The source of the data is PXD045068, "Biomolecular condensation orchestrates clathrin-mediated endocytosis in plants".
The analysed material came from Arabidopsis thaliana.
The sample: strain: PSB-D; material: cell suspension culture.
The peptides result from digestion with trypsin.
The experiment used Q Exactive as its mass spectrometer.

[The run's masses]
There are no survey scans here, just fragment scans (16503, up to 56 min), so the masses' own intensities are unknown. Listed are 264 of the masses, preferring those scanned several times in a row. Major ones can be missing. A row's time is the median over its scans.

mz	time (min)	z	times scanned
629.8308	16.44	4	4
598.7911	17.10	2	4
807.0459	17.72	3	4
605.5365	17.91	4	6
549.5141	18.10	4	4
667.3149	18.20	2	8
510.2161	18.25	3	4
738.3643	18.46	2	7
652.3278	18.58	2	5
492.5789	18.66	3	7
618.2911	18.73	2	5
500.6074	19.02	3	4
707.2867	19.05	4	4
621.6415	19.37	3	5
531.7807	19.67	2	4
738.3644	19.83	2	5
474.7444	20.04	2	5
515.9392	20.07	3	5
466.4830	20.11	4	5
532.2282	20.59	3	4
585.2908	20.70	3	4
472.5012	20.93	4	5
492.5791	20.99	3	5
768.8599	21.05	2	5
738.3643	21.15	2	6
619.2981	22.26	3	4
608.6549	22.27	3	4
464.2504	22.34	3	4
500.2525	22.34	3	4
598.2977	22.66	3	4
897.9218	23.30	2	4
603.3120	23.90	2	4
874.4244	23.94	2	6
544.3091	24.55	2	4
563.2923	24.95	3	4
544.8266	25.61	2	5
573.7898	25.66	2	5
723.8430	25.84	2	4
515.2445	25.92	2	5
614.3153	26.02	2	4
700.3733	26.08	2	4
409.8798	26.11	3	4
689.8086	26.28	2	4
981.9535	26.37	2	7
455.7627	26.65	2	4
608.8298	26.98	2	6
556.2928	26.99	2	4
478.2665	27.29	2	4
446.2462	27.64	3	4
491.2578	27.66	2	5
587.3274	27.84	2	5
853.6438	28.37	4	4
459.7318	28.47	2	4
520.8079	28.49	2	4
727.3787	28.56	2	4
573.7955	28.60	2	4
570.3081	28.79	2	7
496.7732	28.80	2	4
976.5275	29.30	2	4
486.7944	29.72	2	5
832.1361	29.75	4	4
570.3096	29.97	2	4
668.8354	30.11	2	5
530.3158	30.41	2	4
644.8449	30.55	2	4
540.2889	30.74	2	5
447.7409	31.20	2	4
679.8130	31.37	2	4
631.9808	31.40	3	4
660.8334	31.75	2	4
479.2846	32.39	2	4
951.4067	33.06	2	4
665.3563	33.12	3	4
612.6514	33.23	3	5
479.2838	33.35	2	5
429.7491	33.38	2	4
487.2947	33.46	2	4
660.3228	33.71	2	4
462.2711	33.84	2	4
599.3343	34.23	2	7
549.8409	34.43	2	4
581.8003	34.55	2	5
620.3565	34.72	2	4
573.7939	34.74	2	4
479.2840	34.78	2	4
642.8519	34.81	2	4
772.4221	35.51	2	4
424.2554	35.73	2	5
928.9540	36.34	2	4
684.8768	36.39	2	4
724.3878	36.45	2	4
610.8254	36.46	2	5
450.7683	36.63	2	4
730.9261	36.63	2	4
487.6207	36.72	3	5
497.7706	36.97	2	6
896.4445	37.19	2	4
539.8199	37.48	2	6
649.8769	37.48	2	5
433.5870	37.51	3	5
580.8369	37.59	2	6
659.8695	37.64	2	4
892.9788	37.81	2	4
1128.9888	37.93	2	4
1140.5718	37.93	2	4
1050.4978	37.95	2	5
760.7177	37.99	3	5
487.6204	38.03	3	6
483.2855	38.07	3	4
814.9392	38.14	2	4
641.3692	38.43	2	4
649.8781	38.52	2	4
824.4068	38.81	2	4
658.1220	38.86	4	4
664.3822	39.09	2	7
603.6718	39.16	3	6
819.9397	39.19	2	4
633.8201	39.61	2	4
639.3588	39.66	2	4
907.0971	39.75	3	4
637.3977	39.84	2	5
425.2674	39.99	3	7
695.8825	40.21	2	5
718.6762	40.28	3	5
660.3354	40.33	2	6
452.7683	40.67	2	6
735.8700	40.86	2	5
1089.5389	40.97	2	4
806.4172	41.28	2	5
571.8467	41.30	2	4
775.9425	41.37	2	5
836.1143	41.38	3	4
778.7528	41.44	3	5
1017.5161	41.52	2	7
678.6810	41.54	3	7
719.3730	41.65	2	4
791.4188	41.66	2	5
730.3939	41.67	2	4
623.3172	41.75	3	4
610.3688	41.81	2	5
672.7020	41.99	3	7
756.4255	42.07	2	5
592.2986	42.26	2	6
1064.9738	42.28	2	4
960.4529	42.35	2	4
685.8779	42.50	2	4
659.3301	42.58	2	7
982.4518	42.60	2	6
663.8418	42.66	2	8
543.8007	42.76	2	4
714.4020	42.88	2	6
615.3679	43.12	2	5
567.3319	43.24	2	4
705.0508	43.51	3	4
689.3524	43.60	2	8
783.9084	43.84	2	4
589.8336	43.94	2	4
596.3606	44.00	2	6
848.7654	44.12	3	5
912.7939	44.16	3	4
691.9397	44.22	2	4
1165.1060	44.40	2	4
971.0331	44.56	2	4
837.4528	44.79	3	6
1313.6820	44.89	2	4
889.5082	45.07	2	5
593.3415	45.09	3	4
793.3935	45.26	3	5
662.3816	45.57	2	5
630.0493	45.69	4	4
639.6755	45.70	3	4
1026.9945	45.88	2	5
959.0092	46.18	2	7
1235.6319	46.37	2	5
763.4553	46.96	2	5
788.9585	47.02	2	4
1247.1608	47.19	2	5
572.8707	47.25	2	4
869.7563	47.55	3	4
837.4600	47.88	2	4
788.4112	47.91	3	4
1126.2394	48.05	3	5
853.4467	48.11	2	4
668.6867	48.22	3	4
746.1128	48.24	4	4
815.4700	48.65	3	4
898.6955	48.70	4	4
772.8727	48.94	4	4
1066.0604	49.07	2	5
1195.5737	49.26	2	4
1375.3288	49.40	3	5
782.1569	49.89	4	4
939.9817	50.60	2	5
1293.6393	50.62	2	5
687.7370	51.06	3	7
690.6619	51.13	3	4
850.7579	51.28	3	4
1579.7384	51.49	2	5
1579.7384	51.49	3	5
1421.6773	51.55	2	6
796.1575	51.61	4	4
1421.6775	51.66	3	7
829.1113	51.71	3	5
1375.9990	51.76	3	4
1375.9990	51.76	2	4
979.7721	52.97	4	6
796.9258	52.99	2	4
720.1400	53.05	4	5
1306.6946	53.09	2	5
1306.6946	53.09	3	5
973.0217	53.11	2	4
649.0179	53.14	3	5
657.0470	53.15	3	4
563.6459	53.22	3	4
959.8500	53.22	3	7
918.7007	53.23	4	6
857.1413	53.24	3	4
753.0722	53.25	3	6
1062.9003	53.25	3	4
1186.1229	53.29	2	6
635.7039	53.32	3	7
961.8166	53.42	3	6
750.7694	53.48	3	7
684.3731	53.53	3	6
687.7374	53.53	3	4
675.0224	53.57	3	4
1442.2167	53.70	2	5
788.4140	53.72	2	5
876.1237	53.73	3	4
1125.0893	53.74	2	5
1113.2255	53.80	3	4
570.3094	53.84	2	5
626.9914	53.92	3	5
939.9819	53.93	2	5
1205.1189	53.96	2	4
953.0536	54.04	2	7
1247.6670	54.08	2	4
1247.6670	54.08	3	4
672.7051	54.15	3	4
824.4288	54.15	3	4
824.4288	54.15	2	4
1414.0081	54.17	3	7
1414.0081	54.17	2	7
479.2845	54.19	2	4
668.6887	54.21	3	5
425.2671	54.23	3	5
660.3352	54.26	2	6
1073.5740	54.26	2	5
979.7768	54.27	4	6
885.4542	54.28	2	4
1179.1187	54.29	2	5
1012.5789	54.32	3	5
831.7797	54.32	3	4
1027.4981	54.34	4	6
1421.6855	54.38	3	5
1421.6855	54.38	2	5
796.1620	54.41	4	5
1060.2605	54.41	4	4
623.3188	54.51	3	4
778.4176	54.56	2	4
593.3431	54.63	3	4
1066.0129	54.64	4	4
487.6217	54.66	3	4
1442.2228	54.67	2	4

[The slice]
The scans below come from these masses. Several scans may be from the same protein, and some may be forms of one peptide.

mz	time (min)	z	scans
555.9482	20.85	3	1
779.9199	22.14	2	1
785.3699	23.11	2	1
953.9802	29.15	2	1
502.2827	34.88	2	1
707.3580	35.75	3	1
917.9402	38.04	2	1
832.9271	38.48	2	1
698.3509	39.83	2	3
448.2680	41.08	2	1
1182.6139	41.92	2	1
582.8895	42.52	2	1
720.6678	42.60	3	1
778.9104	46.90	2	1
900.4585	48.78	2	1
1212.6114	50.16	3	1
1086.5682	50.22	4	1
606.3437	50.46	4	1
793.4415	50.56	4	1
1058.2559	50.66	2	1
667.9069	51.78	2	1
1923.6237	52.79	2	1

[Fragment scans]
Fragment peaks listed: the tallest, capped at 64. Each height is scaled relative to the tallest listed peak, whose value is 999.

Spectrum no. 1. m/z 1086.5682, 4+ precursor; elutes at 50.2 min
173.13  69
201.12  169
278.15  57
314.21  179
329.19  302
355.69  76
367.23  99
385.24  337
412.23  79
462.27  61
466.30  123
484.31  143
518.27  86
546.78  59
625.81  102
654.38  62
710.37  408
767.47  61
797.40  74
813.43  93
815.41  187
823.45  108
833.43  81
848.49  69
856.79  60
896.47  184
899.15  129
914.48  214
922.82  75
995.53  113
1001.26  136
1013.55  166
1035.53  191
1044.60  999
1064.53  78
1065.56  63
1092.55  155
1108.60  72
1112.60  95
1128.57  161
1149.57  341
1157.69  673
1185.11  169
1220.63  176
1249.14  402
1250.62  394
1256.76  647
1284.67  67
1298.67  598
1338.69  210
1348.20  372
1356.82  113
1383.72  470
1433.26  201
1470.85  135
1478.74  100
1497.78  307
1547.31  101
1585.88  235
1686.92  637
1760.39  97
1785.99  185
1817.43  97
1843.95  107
Fragment matches:
y3 +PGR 329.19
y6 +PFH 710.37
y6^2 355.69
y7 +I 823.45
y7^2 412.23
y9 +PD 1035.53
y9^2 518.27
y10 +G 1092.55
y10^2 546.78
y11 +G 1149.57
y12 +T 1250.62
y12^2 625.81
y14 +EV 1478.74
y22^2 1108.60
y37^4 1001.26
b9 1112.60
b16 1843.95
b18^2 +FH 1064.53
b19^2 +Q 1128.57
b20^2 +L 1185.11
b21^2 +A 1220.63
b22^2 +G 1249.14
b23^2 +V 1298.67
b24^2 +V 1348.20
b24^3 899.15
b25^2 +A 1383.72
b25^3 922.82
b26^2 +V 1433.26
b27^2 +E 1497.78
b28^2 +V 1547.31
b29^3 +T 1065.56
b34^2 1817.43
a3 314.21
Suggested sequence: LLDPIREQFPTISFADFHQLAGVVAVEVTGGPDIPFHPGR
Probability: 0.90
Looks chimeric with: TVLAVTDDVVLPVSSVLAIMK (2+, m/z 1085.62): b2 201.12, y2 278.15, b4 385.24, y4 462.27, b5 484.31, b8 815.41, y8 848.49, b9 914.48, b10 1013.55, y10 1044.60, y11 1157.69, y12 1256.76, y14 1470.85, y15 1585.88, y16 1686.92, y17 1785.99

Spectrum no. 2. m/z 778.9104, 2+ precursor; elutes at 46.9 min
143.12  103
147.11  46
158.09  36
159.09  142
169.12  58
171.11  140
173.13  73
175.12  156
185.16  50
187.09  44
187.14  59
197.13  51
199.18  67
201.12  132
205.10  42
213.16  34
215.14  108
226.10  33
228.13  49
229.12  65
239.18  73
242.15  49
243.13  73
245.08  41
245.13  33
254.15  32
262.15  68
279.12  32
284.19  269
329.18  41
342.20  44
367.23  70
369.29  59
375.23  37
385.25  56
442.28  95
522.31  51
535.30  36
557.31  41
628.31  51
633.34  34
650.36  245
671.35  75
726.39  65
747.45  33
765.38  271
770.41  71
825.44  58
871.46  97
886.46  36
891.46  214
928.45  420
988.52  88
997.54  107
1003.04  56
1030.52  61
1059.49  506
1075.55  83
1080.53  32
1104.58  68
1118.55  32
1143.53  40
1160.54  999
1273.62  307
Fragment matches:
y1 +R 175.12
y2 +S 262.15
y3 +L 375.23
y4 +F 522.31
y5 +Q 650.36
y6 +D 765.38
y7 +Y 928.45
y8 +M 1059.49
y9 +T 1160.54
y10 +L 1273.62
b2 +LG 171.11
b3 +L 284.19
y1-17 158.09
y10-18^2 628.31
a2 143.12
int LS-28 173.13
int LT-28 187.14
int LT-18 197.13
int LS 201.12
int LT 215.14
int GLLT 385.25
Suggested sequence: LGLLTMYDQFLSR
Probability: 0.99

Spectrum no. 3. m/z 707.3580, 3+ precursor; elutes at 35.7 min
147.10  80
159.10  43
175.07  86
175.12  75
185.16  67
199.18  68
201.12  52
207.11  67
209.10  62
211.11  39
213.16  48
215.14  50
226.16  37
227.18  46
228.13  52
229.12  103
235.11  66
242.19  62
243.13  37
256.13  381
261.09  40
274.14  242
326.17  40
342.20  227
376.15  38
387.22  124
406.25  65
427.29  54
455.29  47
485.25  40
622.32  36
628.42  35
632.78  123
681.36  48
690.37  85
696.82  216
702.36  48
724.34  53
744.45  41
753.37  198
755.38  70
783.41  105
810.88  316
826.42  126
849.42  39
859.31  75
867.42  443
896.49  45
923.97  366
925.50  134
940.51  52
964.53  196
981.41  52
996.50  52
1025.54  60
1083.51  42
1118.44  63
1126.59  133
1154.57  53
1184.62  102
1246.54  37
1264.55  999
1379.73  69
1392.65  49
Fragment matches:
y3 +MKK 406.25
y5 +TD 622.32
y8 +DDE 981.41
y10 +PW 1264.55
y10^2 632.78
y11 +K 1392.65
y11^2 696.82
y12^2 +I 753.37
y13^2 +D 810.88
y14^2 +I 867.42
y15^2 +L 923.97
b2 +SS 175.07
b3 +V 274.14
b4 +L 387.22
y10-18 1246.54
b3-18 256.13
int VL-28 185.16
int LI-28 199.18
int VL 213.16
int KP 226.16
int LI 227.18
int IK 242.19
int LID 342.20
int LIDI 455.29
Suggested sequence: SSVLIDIKPWDDETDMKK
Probability: 0.95

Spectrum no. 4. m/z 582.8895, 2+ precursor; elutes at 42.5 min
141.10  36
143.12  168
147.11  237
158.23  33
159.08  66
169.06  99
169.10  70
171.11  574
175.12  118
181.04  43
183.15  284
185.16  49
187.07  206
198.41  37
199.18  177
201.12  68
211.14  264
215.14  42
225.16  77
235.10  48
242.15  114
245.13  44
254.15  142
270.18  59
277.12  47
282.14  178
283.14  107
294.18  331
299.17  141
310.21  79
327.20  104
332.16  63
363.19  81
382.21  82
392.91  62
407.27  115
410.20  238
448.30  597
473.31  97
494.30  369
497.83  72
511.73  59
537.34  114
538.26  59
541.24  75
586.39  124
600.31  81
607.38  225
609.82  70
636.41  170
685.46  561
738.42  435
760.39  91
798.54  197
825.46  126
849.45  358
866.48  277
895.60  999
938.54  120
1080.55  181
Fragment matches:
y1 +K 147.11
y4 +NVL 473.31
y5 +L 586.39
y6 +V 685.46
y7 +I 798.54
y8 +P 895.60
y8^2 448.30
y9^2 +V 497.83
b2 +VA 171.11
b3 +V 270.18
a2 143.12
int VPI 310.21
int VLN 327.20
int PIVLN 537.34
int PIVLNV 636.41
Suggested sequence: VAVPIVLNVLK
Probability: 0.99

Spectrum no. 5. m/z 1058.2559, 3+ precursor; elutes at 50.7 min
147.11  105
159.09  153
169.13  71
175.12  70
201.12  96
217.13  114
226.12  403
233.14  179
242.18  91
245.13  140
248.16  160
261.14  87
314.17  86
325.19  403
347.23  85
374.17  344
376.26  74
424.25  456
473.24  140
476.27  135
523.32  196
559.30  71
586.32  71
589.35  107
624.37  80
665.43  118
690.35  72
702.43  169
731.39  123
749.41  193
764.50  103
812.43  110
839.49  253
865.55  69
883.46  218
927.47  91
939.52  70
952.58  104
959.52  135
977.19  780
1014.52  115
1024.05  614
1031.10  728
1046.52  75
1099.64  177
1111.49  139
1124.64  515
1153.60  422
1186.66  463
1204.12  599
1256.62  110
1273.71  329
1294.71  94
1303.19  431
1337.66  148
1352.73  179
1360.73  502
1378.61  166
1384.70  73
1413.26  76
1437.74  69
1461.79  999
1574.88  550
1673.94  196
Fragment matches:
y1 +K 147.11
y2 +T 248.16
y3 +V 347.23
y4 +E 476.27
y5 +L 589.35
y6 +L 702.43
y7 +H 839.49
y8 +L 952.58
y9 +F 1099.64
y11 +SS 1273.71
y12 +S 1360.73
y13 +T 1461.79
y13^2 731.39
y15 +VI 1673.94
y18^2 +PFE 1024.05
y21^2 +GMA 1153.60
y22^2 +T 1204.12
y24^2 +VV 1303.19
y25^2 +V 1352.73
y27^3 +PQ 977.19
b2 +LK 242.18
b6 665.43
b7 +V 764.50
b8 +T 865.55
b11 +GMA 1124.64
b14^2 +PFE 749.41
int VT 201.12
int PF-28 217.13
int PQ 226.12
int PF 245.13
int PQV 325.19
int PFE 374.17
int PQVV 424.25
int PFEV 473.24
int PQVVV 523.32
int PFEVI 586.32
int PQVVVT 624.37
Suggested sequence: LKPQVVVTGMAPFEVITSSSFLHLLEVTK at M+2
Probability: 0.99

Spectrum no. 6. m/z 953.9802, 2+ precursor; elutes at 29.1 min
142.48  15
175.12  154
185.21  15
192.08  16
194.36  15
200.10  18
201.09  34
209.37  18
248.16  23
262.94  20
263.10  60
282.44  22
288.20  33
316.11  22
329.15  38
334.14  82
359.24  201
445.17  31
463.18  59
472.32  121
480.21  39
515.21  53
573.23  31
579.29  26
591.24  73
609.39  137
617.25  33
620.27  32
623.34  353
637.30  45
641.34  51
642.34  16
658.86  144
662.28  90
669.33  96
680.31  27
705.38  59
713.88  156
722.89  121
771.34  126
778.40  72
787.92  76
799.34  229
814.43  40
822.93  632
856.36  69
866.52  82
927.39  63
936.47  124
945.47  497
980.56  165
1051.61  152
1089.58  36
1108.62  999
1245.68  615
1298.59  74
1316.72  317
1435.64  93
Fragment matches:
y1 +R 175.12
y2 +L 288.20
y3 +A 359.24
y4 +I 472.32
y5 +H 609.39
y8 +SGI 866.52
y9 +N 980.56
y10 +A 1051.61
y11 +G 1108.62
y12 +H 1245.68
y12^2 623.34
y13 +A 1316.72
y13^2 658.86
y14^2 +Q 722.89
y16^2 +AE 822.93
b2 +FD 263.10
b3 +A 334.14
b4 +E 463.18
b5 +Q 591.24
b6 +A 662.28
b7 +H 799.34
b8 +G 856.36
b9 +A 927.39
b13 1298.59
b14 +H 1435.64
y15-18^2 778.40
b4-18 445.17
b5-18 573.23
a7 771.34
precursor-17^2 945.47
int QA 200.10
int AE 201.09
int DAE 316.11
int AEQ 329.15
Suggested sequence: FDAEQAHGANSGIHIALR
Probability: 0.99

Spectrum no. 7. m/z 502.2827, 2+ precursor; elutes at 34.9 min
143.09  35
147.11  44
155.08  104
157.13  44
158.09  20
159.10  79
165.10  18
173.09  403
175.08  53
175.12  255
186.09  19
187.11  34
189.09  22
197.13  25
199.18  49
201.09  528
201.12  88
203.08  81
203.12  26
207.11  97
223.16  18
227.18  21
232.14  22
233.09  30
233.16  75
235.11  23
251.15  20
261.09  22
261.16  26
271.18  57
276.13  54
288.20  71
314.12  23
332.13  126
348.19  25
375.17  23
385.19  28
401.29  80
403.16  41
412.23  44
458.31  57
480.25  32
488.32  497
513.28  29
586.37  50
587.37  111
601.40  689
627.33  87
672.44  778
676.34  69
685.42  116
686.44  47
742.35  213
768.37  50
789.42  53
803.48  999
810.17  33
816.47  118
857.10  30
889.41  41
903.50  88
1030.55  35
Fragment matches:
y1 +R 175.12
y2 +L 288.20
y3 +L 401.29
y4 +S 488.32
y5 +L 601.40
y6 +A 672.44
y7 +M 803.48
b2 +AE 201.09
b3 +M 332.13
b4 +A 403.16
y1-17 158.09
y2-17 271.18
b3-18 314.12
a2 173.09
a4 375.17
int LL-28 199.18
int LS 201.12
int MA 203.08
int LL 227.18
int EM-28 233.09
int EM 261.09
Suggested sequence: AEMALSLLR
Probability: 0.99

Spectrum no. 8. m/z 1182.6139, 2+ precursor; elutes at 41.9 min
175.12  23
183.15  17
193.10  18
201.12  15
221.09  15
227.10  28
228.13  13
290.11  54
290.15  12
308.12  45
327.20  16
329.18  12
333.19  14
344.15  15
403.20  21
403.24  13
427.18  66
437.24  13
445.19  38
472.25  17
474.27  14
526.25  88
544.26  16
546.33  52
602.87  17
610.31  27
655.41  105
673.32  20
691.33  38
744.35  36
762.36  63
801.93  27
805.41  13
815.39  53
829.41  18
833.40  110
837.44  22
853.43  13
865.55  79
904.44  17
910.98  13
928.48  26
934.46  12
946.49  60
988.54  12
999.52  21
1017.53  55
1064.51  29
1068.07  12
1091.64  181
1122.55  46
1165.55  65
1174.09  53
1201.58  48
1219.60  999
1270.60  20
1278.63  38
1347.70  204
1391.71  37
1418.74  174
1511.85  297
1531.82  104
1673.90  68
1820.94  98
Fragment matches:
y1 +R 175.12
y3 +AS 333.19
y10 1122.55
y11 +P 1219.60
y11^2 610.31
y12 +K 1347.70
y13 +A 1418.74
y14 +L 1531.82
y15^2 +A 801.93
y16 +A 1673.90
y16^2 837.44
y17 +F 1820.94
y17^2 910.98
b3 +DDI 344.15
b4 +T 445.19
b5 +V 544.26
b6 +F 691.33
b7 +A 762.36
b8 +A 833.40
b9 +L 946.49
b10 +A 1017.53
y11-18 1201.58
b4-18 427.18
b5-18 526.25
b6-18 673.32
b7-18 744.35
b8-18 815.39
b9-18 928.48
b10-18 999.52
a8 805.41
precursor-17^2 1174.09
int TV 201.12
int AALA 327.20
Suggested sequence: DDITVFAALAKPPTSQYVNASR
Probability: 0.99

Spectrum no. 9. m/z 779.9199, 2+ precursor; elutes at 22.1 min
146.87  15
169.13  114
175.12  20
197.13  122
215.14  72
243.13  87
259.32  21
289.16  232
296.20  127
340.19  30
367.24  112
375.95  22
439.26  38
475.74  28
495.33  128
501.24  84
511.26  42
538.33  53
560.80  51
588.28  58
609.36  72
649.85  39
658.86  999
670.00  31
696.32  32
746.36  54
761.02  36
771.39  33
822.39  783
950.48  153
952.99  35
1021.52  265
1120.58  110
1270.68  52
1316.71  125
Fragment matches:
y1 +R 175.12
y2 +N 289.16
y4 +PD 501.24
y5 +S 588.28
y7 +PH 822.39
y8 +K 950.48
y8^2 475.74
y9 +A 1021.52
y9^2 511.26
y10 +V 1120.58
y10^2 560.80
y12 +PV 1316.71
y12^2 658.86
b2 +LE 243.13
b3 +P 340.19
b4 +V 439.26
b5 +V 538.33
b6 +A 609.36
b12 1270.68
y12-18^2 649.85
a2 215.14
int PV-28 169.13
int PV 197.13
int PVV 296.20
int PVVA 367.24
int PVVAK 495.33
Suggested sequence: LEPVVAKPHSPDNR
Probability: 0.99

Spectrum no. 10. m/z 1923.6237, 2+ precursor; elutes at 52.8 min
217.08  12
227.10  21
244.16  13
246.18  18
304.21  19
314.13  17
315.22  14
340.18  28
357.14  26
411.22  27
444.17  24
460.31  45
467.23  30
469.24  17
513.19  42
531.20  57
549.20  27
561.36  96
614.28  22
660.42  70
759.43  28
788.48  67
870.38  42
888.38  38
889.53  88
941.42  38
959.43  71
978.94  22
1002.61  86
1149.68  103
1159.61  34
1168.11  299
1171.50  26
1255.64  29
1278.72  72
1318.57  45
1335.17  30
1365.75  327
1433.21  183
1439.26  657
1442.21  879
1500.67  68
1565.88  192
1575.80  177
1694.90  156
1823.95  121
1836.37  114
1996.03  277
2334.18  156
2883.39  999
Fragment matches: -
Suggested sequence: none found

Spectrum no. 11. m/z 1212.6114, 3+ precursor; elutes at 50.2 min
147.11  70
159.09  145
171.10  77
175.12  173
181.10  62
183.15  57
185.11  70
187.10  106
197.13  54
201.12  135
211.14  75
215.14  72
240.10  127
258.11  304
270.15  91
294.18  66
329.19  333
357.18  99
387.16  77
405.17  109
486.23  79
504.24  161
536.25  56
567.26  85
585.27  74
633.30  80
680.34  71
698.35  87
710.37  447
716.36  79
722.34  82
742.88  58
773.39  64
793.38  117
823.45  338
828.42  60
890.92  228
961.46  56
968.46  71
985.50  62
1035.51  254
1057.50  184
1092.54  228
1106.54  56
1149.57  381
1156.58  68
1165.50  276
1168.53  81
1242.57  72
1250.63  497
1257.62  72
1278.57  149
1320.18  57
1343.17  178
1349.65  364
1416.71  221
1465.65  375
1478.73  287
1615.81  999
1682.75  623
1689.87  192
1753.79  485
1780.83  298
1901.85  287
Against scan 1, the neutral mass is about 707.43 Da lighter. Recurring here: that scan's y3, y6, y7, y9, y10, y11, y12 and y14. Shifted by that mass: scan 1's b9 to 405.17 (b3 here).
Fragment matches:
y1 +R 175.12
y3 +PG 329.19
y6 +PFH 710.37
y7 +I 823.45
y9 +PD 1035.51
y10 +G 1092.54
y11 +G 1149.57
y12 +T 1250.63
y14 +EV 1478.73
y32^2 1689.87
b2 +EQ 258.11
b3 +F 405.17
b6 +PTI 716.36
b26^2 1349.65
b2-18 240.10
b3-18 387.16
b5-18 585.27
b6-18 698.35
b18-18^2 985.50
Suggested sequence: EQFPTISFADFHQLAGVVAVEVTGGPDIPFHPGR
Probability: 0.90

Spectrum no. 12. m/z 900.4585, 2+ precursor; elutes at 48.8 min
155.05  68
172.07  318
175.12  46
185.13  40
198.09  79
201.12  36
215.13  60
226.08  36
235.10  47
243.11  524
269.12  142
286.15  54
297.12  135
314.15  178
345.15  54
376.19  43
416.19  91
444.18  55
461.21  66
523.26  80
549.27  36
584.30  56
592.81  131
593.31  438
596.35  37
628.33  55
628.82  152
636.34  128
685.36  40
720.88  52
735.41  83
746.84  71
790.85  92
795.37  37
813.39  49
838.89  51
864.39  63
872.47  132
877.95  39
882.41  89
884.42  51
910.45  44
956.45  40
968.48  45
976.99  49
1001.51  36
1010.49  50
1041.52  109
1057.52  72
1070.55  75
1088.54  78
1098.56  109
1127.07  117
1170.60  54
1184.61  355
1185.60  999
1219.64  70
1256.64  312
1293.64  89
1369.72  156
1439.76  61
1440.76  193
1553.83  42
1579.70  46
Fragment matches: -
Suggested sequence: no confident match

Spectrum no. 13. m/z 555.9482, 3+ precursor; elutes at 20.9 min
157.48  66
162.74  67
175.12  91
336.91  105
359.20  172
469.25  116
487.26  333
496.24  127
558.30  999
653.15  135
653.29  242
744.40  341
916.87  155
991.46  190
Fragment matches:
y1 +R 175.12
y3 +SP 359.20
y4 +Q 487.26
y5 +A 558.30
y7 +SV 744.40
b7 653.29
y4-18 469.25
b11-18 991.46
b11-18^2 496.24
Suggested sequence: ISGNHGSPTASVAQSPR
Probability: 0.90

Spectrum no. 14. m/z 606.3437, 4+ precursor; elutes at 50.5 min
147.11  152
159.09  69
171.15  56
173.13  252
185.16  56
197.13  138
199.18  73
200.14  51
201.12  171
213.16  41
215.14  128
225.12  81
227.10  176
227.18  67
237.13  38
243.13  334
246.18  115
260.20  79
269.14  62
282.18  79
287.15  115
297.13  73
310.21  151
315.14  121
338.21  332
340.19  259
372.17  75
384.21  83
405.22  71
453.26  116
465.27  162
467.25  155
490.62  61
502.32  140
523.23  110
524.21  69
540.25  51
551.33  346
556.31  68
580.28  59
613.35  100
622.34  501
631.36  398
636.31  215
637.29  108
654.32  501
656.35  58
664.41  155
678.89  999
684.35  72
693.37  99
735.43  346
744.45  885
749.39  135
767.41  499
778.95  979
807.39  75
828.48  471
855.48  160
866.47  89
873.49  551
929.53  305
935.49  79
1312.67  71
Fragment matches:
y1 +K 147.11
y2 +V 246.18
y5 +PAH 551.33
y6 +L 664.41
y8 +HQ 929.53
y8^2 465.27
y11^2 +SNI 622.34
y12^2 +L 678.89
y13^2 +L 735.43
y13^3 490.62
y14^2 +S 778.95
y15^2 +V 828.48
b2 +QW 315.14
b5 +PEL 654.32
b6 +I 767.41
b7 +V 866.47
b2-18 297.13
b4-18 523.23
b4-17 524.21
b5-18 636.31
b5-17 637.29
b6-18 749.39
b8-18 935.49
a2 287.15
a3 384.21
int SL-28 173.13
int IV-28 185.16
int LI-28 199.18
int SL 201.12
int IV 213.16
int EL-28 215.14
int EL-18 225.12
int PE 227.10
int LI 227.18
int HV 237.13
int EL 243.13
int LPA 282.18
int PEL 340.19
int PAHV 405.22
W immonium 159.09
Suggested sequence: QWPELIVSLLSNIHQLPAHVK
Probability: 0.99

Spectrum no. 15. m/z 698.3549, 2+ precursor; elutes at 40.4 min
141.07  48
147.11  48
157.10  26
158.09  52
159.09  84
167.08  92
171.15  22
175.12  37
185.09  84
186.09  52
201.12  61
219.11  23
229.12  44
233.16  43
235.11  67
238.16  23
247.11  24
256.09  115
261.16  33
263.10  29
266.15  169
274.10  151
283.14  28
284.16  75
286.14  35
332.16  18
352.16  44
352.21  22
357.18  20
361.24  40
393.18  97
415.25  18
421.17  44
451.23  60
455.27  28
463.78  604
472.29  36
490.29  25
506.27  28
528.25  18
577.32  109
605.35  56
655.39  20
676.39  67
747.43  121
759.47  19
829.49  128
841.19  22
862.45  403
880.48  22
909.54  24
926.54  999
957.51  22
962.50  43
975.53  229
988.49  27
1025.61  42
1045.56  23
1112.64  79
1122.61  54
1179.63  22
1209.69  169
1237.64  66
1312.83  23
Fragment matches:
y1 +K 147.11
y3 +TI 361.24
y4 +E 490.29
y5 +S 577.32
y6 +V 676.39
y7 +A 747.43
y8 +D 862.45
y9 +L 975.53
y10 +F 1122.61
y11 +D 1237.64
b3 +ASD 274.10
b4 +F 421.17
y9-18 957.51
b2-18 141.07
b3-18 256.09
a4 393.18
int DAV 286.14
Suggested sequence: ASDFLDAVSETIK
Probability: 0.99

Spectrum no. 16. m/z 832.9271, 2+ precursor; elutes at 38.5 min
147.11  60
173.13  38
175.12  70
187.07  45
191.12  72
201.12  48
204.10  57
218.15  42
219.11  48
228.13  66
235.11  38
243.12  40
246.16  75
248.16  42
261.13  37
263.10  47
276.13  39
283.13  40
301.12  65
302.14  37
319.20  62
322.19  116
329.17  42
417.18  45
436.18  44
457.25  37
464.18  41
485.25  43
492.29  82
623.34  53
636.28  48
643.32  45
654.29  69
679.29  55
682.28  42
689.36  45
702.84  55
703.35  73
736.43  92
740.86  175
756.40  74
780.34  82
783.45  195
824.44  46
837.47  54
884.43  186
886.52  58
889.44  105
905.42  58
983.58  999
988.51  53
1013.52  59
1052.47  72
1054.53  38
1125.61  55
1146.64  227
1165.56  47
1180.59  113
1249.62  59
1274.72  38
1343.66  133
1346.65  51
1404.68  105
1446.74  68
Fragment matches:
y1 +K 147.11
y2 +A 218.15
y3 +T 319.20
y10 1180.59
y11 +Y 1343.66
y12^2 +H 740.86
b3 +LAH 322.19
b4 +Y 485.25
b11 1346.65
y2-17 201.12
Suggested sequence: LAHYMQDIFNITAK
Probability: 0.90

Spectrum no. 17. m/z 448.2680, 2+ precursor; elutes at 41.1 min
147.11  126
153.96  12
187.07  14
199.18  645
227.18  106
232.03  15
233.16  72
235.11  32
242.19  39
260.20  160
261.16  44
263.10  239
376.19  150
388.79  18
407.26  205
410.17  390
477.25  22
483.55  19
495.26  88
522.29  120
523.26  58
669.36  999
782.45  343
Fragment matches:
y1 +K 147.11
y2 +L 260.20
y3 +F 407.26
y4 +D 522.29
y5 +F 669.36
y6 +I 782.45
b2 +II 227.18
y2-18 242.19
a2 199.18
int IF-28 233.16
int FD-28 235.11
int IF 261.16
int FD 263.10
int IFD 376.19
int FDF 410.17
int IFDF 523.26
Suggested sequence: IIFDFLK
Probability: 0.99

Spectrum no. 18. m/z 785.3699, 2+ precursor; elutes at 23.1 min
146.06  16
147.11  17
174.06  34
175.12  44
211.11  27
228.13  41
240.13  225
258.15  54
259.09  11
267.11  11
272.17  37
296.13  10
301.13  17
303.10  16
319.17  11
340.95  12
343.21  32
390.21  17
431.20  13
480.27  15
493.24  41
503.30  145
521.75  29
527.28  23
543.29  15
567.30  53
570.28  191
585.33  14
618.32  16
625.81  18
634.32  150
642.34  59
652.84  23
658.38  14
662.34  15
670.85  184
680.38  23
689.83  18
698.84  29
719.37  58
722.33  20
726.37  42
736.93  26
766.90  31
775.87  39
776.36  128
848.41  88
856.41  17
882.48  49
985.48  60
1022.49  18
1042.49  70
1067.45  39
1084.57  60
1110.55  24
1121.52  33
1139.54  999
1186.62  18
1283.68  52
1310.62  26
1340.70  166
Fragment matches:
y1 +R 175.12
y3 +GS 319.17
y4 +A 390.21
y5 +I 503.30
y6 +D 618.32
y7 +T 719.37
y8 +E 848.41
y9 +H 985.48
y9^2 493.24
y10 +G 1042.49
y10^2 521.75
y11 +P 1139.54
y11^2 570.28
y12^2 +K 634.32
y13^2 +E 698.84
b1 +[Acetyl]-M 174.06
b2 +E 303.10
b3 +K 431.20
b6 +PGH 722.33
b9 +ETD 1067.45
y11-18 1121.52
y12-17^2 625.81
y13-18^2 689.83
a1 146.06
precursor-18^2 776.36
int EK-18 240.13
int EK 258.15
int HE 267.11
Suggested sequence: [Acetyl]-MEKPGHETDIAGSR
Probability: 0.99
Looks chimeric with: VQGPTTTTTISHAPR (2+, m/z 783.91): b2 228.13, y2 272.17, y3 343.21, y4 480.27, y5 567.30, y6 680.38, y8 882.48, y10 1084.57

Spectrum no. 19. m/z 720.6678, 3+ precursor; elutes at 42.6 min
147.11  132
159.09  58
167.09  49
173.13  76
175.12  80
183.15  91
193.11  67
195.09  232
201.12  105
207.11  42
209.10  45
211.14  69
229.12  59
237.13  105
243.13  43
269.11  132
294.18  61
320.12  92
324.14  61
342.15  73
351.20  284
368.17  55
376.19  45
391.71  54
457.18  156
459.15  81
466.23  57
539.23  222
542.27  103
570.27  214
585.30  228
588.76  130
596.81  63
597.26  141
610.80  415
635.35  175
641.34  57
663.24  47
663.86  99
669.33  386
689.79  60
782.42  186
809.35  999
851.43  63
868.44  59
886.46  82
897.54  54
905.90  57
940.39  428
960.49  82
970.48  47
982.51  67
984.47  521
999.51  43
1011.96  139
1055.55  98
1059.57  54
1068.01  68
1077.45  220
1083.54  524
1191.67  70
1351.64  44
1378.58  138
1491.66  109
Fragment matches:
y1 +K 147.11
y2 +F 294.18
y3 +G 351.20
y4 +D 466.23
y5 +M 597.26
y7 +PD 809.35
y8 +M 940.39
y9 +H 1077.45
y9^2 539.23
y10^2 +V 588.76
y12 +SD 1378.58
y12^2 689.79
y13 +I 1491.66
y18^2 1011.96
b2 +HG 195.09
b3 +F 342.15
b4 +D 457.18
b5 +I 570.27
b6 +V 669.33
b7 +I 782.42
b7^2 391.71
b9 +SD 984.47
b10 +V 1083.54
b10^2 542.27
b11^2 +H 610.80
b12 +M 1351.64
b3-18 324.14
a2 167.09
a6 641.34
a10 1055.55
int IS-28 173.13
int IS 201.12
int DI 229.12
int VH 237.13
int HM 269.11
int GFD 320.12
int VHM 368.17
int FDI 376.19
int PDMD 459.15
int PDMDGF 663.24
Suggested sequence: HGFDIVISDVHMPDMDGFK
Probability: 0.99

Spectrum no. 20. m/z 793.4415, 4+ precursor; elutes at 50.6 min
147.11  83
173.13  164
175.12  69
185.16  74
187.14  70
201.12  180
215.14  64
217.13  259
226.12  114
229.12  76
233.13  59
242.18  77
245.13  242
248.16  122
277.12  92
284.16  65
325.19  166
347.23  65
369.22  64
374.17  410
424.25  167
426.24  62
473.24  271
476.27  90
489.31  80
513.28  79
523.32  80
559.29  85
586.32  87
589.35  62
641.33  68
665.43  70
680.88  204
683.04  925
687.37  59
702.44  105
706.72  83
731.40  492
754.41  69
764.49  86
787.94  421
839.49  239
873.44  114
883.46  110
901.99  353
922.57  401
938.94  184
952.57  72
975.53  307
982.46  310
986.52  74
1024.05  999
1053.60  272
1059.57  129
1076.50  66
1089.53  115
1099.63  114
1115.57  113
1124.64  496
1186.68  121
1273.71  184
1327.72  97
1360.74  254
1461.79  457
Fragment matches:
y1 +K 147.11
y2 +T 248.16
y3 +V 347.23
y4 +E 476.27
y5 +L 589.35
y6 +L 702.44
y7 +H 839.49
y10 +SFL 1186.68
y11 +S 1273.71
y12 +S 1360.74
y12^2 680.88
y13 +T 1461.79
y13^2 731.40
y14^2 +I 787.94
y16^2 +EV 901.99
y17^2 +F 975.53
y18^2 +P 1024.05
y18^3 683.04
y19^2 +A 1059.57
y19^3 706.72
b2 +LK 242.18
b6 665.43
b7 +V 764.49
b9 +TG 922.57
b10 +M 1053.60
b11 +A 1124.64
int VT-28 173.13
int IT-28 187.14
int VT 201.12
int IT 215.14
int PF-28 217.13
int PQ 226.12
int EV 229.12
int PF 245.13
int FE 277.12
int PQV 325.19
int PFE 374.17
int PQVV 424.25
int PFEV 473.24
int PQVVV 523.32
int PFEVI 586.32
int PFEVIT 687.37
Suggested sequence: LKPQVVVTGMAPFEVITSSSFLHLLEVTK
Probability: 0.99

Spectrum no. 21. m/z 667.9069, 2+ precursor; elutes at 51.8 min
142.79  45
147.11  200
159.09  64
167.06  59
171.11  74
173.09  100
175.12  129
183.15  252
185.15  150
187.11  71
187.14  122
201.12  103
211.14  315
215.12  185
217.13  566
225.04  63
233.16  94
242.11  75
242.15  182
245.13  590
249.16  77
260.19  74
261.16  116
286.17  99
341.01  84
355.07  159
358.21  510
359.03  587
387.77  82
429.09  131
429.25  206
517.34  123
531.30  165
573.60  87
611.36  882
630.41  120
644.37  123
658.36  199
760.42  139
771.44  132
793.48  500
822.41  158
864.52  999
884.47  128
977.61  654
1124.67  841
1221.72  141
Fragment matches:
y1 +K 147.11
y2 +L 260.19
y5 +ASV 517.34
y6 +L 630.41
y7 +Y 793.48
y8 +A 864.52
y9 +L 977.61
y10 +F 1124.67
y11 +P 1221.72
y11^2 611.36
b2 +IP 211.14
b3 +F 358.21
a2 183.15
int SV 187.11
int PF-28 217.13
int FL-28 233.16
int PF 245.13
int FL 261.16
int PFLA 429.25
Suggested sequence: IPFLAYLASVLK
Probability: 0.99

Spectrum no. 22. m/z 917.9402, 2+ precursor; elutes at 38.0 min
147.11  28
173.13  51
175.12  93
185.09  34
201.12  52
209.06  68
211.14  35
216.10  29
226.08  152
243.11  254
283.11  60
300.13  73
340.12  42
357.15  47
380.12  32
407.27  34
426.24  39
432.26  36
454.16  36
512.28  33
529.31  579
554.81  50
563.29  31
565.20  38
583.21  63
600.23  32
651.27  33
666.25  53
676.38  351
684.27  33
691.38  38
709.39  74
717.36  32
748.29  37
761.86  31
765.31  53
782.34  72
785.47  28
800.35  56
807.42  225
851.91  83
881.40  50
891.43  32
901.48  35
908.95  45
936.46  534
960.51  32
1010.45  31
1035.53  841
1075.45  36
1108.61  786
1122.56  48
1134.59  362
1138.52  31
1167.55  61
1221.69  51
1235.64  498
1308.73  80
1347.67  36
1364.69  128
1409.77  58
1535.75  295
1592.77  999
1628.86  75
Fragment matches:
y1 +R 175.12
y4 +SGL 432.26
y5 +P 529.31
y6 +F 676.38
y7 +M 807.42
y8 +E 936.46
y9 +V 1035.53
y10 +V 1134.59
y11 +T 1235.64
y12 +E 1364.69
y15 +GGG 1535.75
y16 +G 1592.77
b2 +NQ 243.11
b3 +G 300.13
b7 600.23
b9 +TV 800.35
y5-17 512.28
y17-18^2 851.91
b2-17 226.08
b3-17 283.11
b4-17 340.12
b6-17 454.16
b7-17 583.21
b9-18 782.34
b10-18 881.40
b11-18 1010.45
int TV-28 173.13
int TV 201.12
Suggested sequence: NQGGGGETVVEMFPSGLR
Probability: 0.99
Looks chimeric with: PSLQTSLPPELANNVVR (2+, m/z 918.00): b2 185.09, b4 426.24, y10 1108.61, y11 1221.69, y12 1308.73, y13 1409.77

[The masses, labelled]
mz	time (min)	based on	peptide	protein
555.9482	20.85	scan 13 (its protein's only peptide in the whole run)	ISGNHGSPTASVAQSPR	LARP1C (rests on one peptide)
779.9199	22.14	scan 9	LEPVVAKPHSPDNR	IIL1
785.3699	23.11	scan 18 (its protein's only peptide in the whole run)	[Acetyl]-MEKPGHETDIAGSR	hypothetical protein (A0A7G2EYR2) (rests on one peptide)
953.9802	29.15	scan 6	FDAEQAHGANSGIHIALR	APX1
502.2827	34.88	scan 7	AEMALSLLR	ARR1
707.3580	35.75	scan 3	SSVLIDIKPWDDETDMKK	At1g30230
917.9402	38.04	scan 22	NQGGGGETVVEMFPSGLR	ARR1
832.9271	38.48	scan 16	LAHYMQDIFNITAK	KPNB1
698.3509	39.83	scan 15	ASDFLDAVSETIK	MMT1
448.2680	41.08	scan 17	IIFDFLK	MMT1
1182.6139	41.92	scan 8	DDITVFAALAKPPTSQYVNASR	At1g30230
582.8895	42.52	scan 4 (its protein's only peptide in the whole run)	VAVPIVLNVLK	ALF4 (rests on one peptide)
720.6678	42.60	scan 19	HGFDIVISDVHMPDMDGFK	ARR1
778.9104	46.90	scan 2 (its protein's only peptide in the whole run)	LGLLTMYDQFLSR	CPSF100 (rests on one peptide)
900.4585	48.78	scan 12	unassigned	-
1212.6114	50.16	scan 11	EQFPTISFADFHQLAGVVAVEVTGGPDIPFHPGR	APX1
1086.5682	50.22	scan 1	LLDPIREQFPTISFADFHQLAGVVAVEVTGGPDIPFHPGR	APX1
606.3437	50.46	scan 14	QWPELIVSLLSNIHQLPAHVK	KPNB1
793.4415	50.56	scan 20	LKPQVVVTGMAPFEVITSSSFLHLLEVTK	MMT1
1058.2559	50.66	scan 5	LKPQVVVTGMAPFEVITSSSFLHLLEVTK at M+2	MMT1
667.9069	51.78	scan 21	IPFLAYLASVLK	MMT1
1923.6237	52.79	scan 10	unassigned	-

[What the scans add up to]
- Scans 1, 6 and 11: 3 peptides of L-ascorbate peroxidase 1, cytosolic (APX1, Q05431). These scans cover residues 62-119 of its 250 residues.
- Scans 3 and 8: 2 peptides of Elongation factor 1-delta 1 (At1g30230, P48006). These scans cover residues 34-55 and 143-160 of its 231 residues.
- Scans 5, 15, 17, 20 and 21: 4 peptides of Methionine S-methyltransferase (MMT1, Q9LTB2). These scans cover residues 370-376, 400-411, 521-549 and 949-961 of its 1071 residues.
- Scans 7, 19 and 22: 3 peptides of Two-component response regulator ARR1 (ARR1, Q940D0). These scans cover residues 21-38, 69-77 and 81-99 of its 690 residues.
- Scans 14 and 16: 2 peptides of Importin subunit beta-1 (KPNB1, Q9FJD4). These scans cover residues 128-148 and 254-267 of its 870 residues.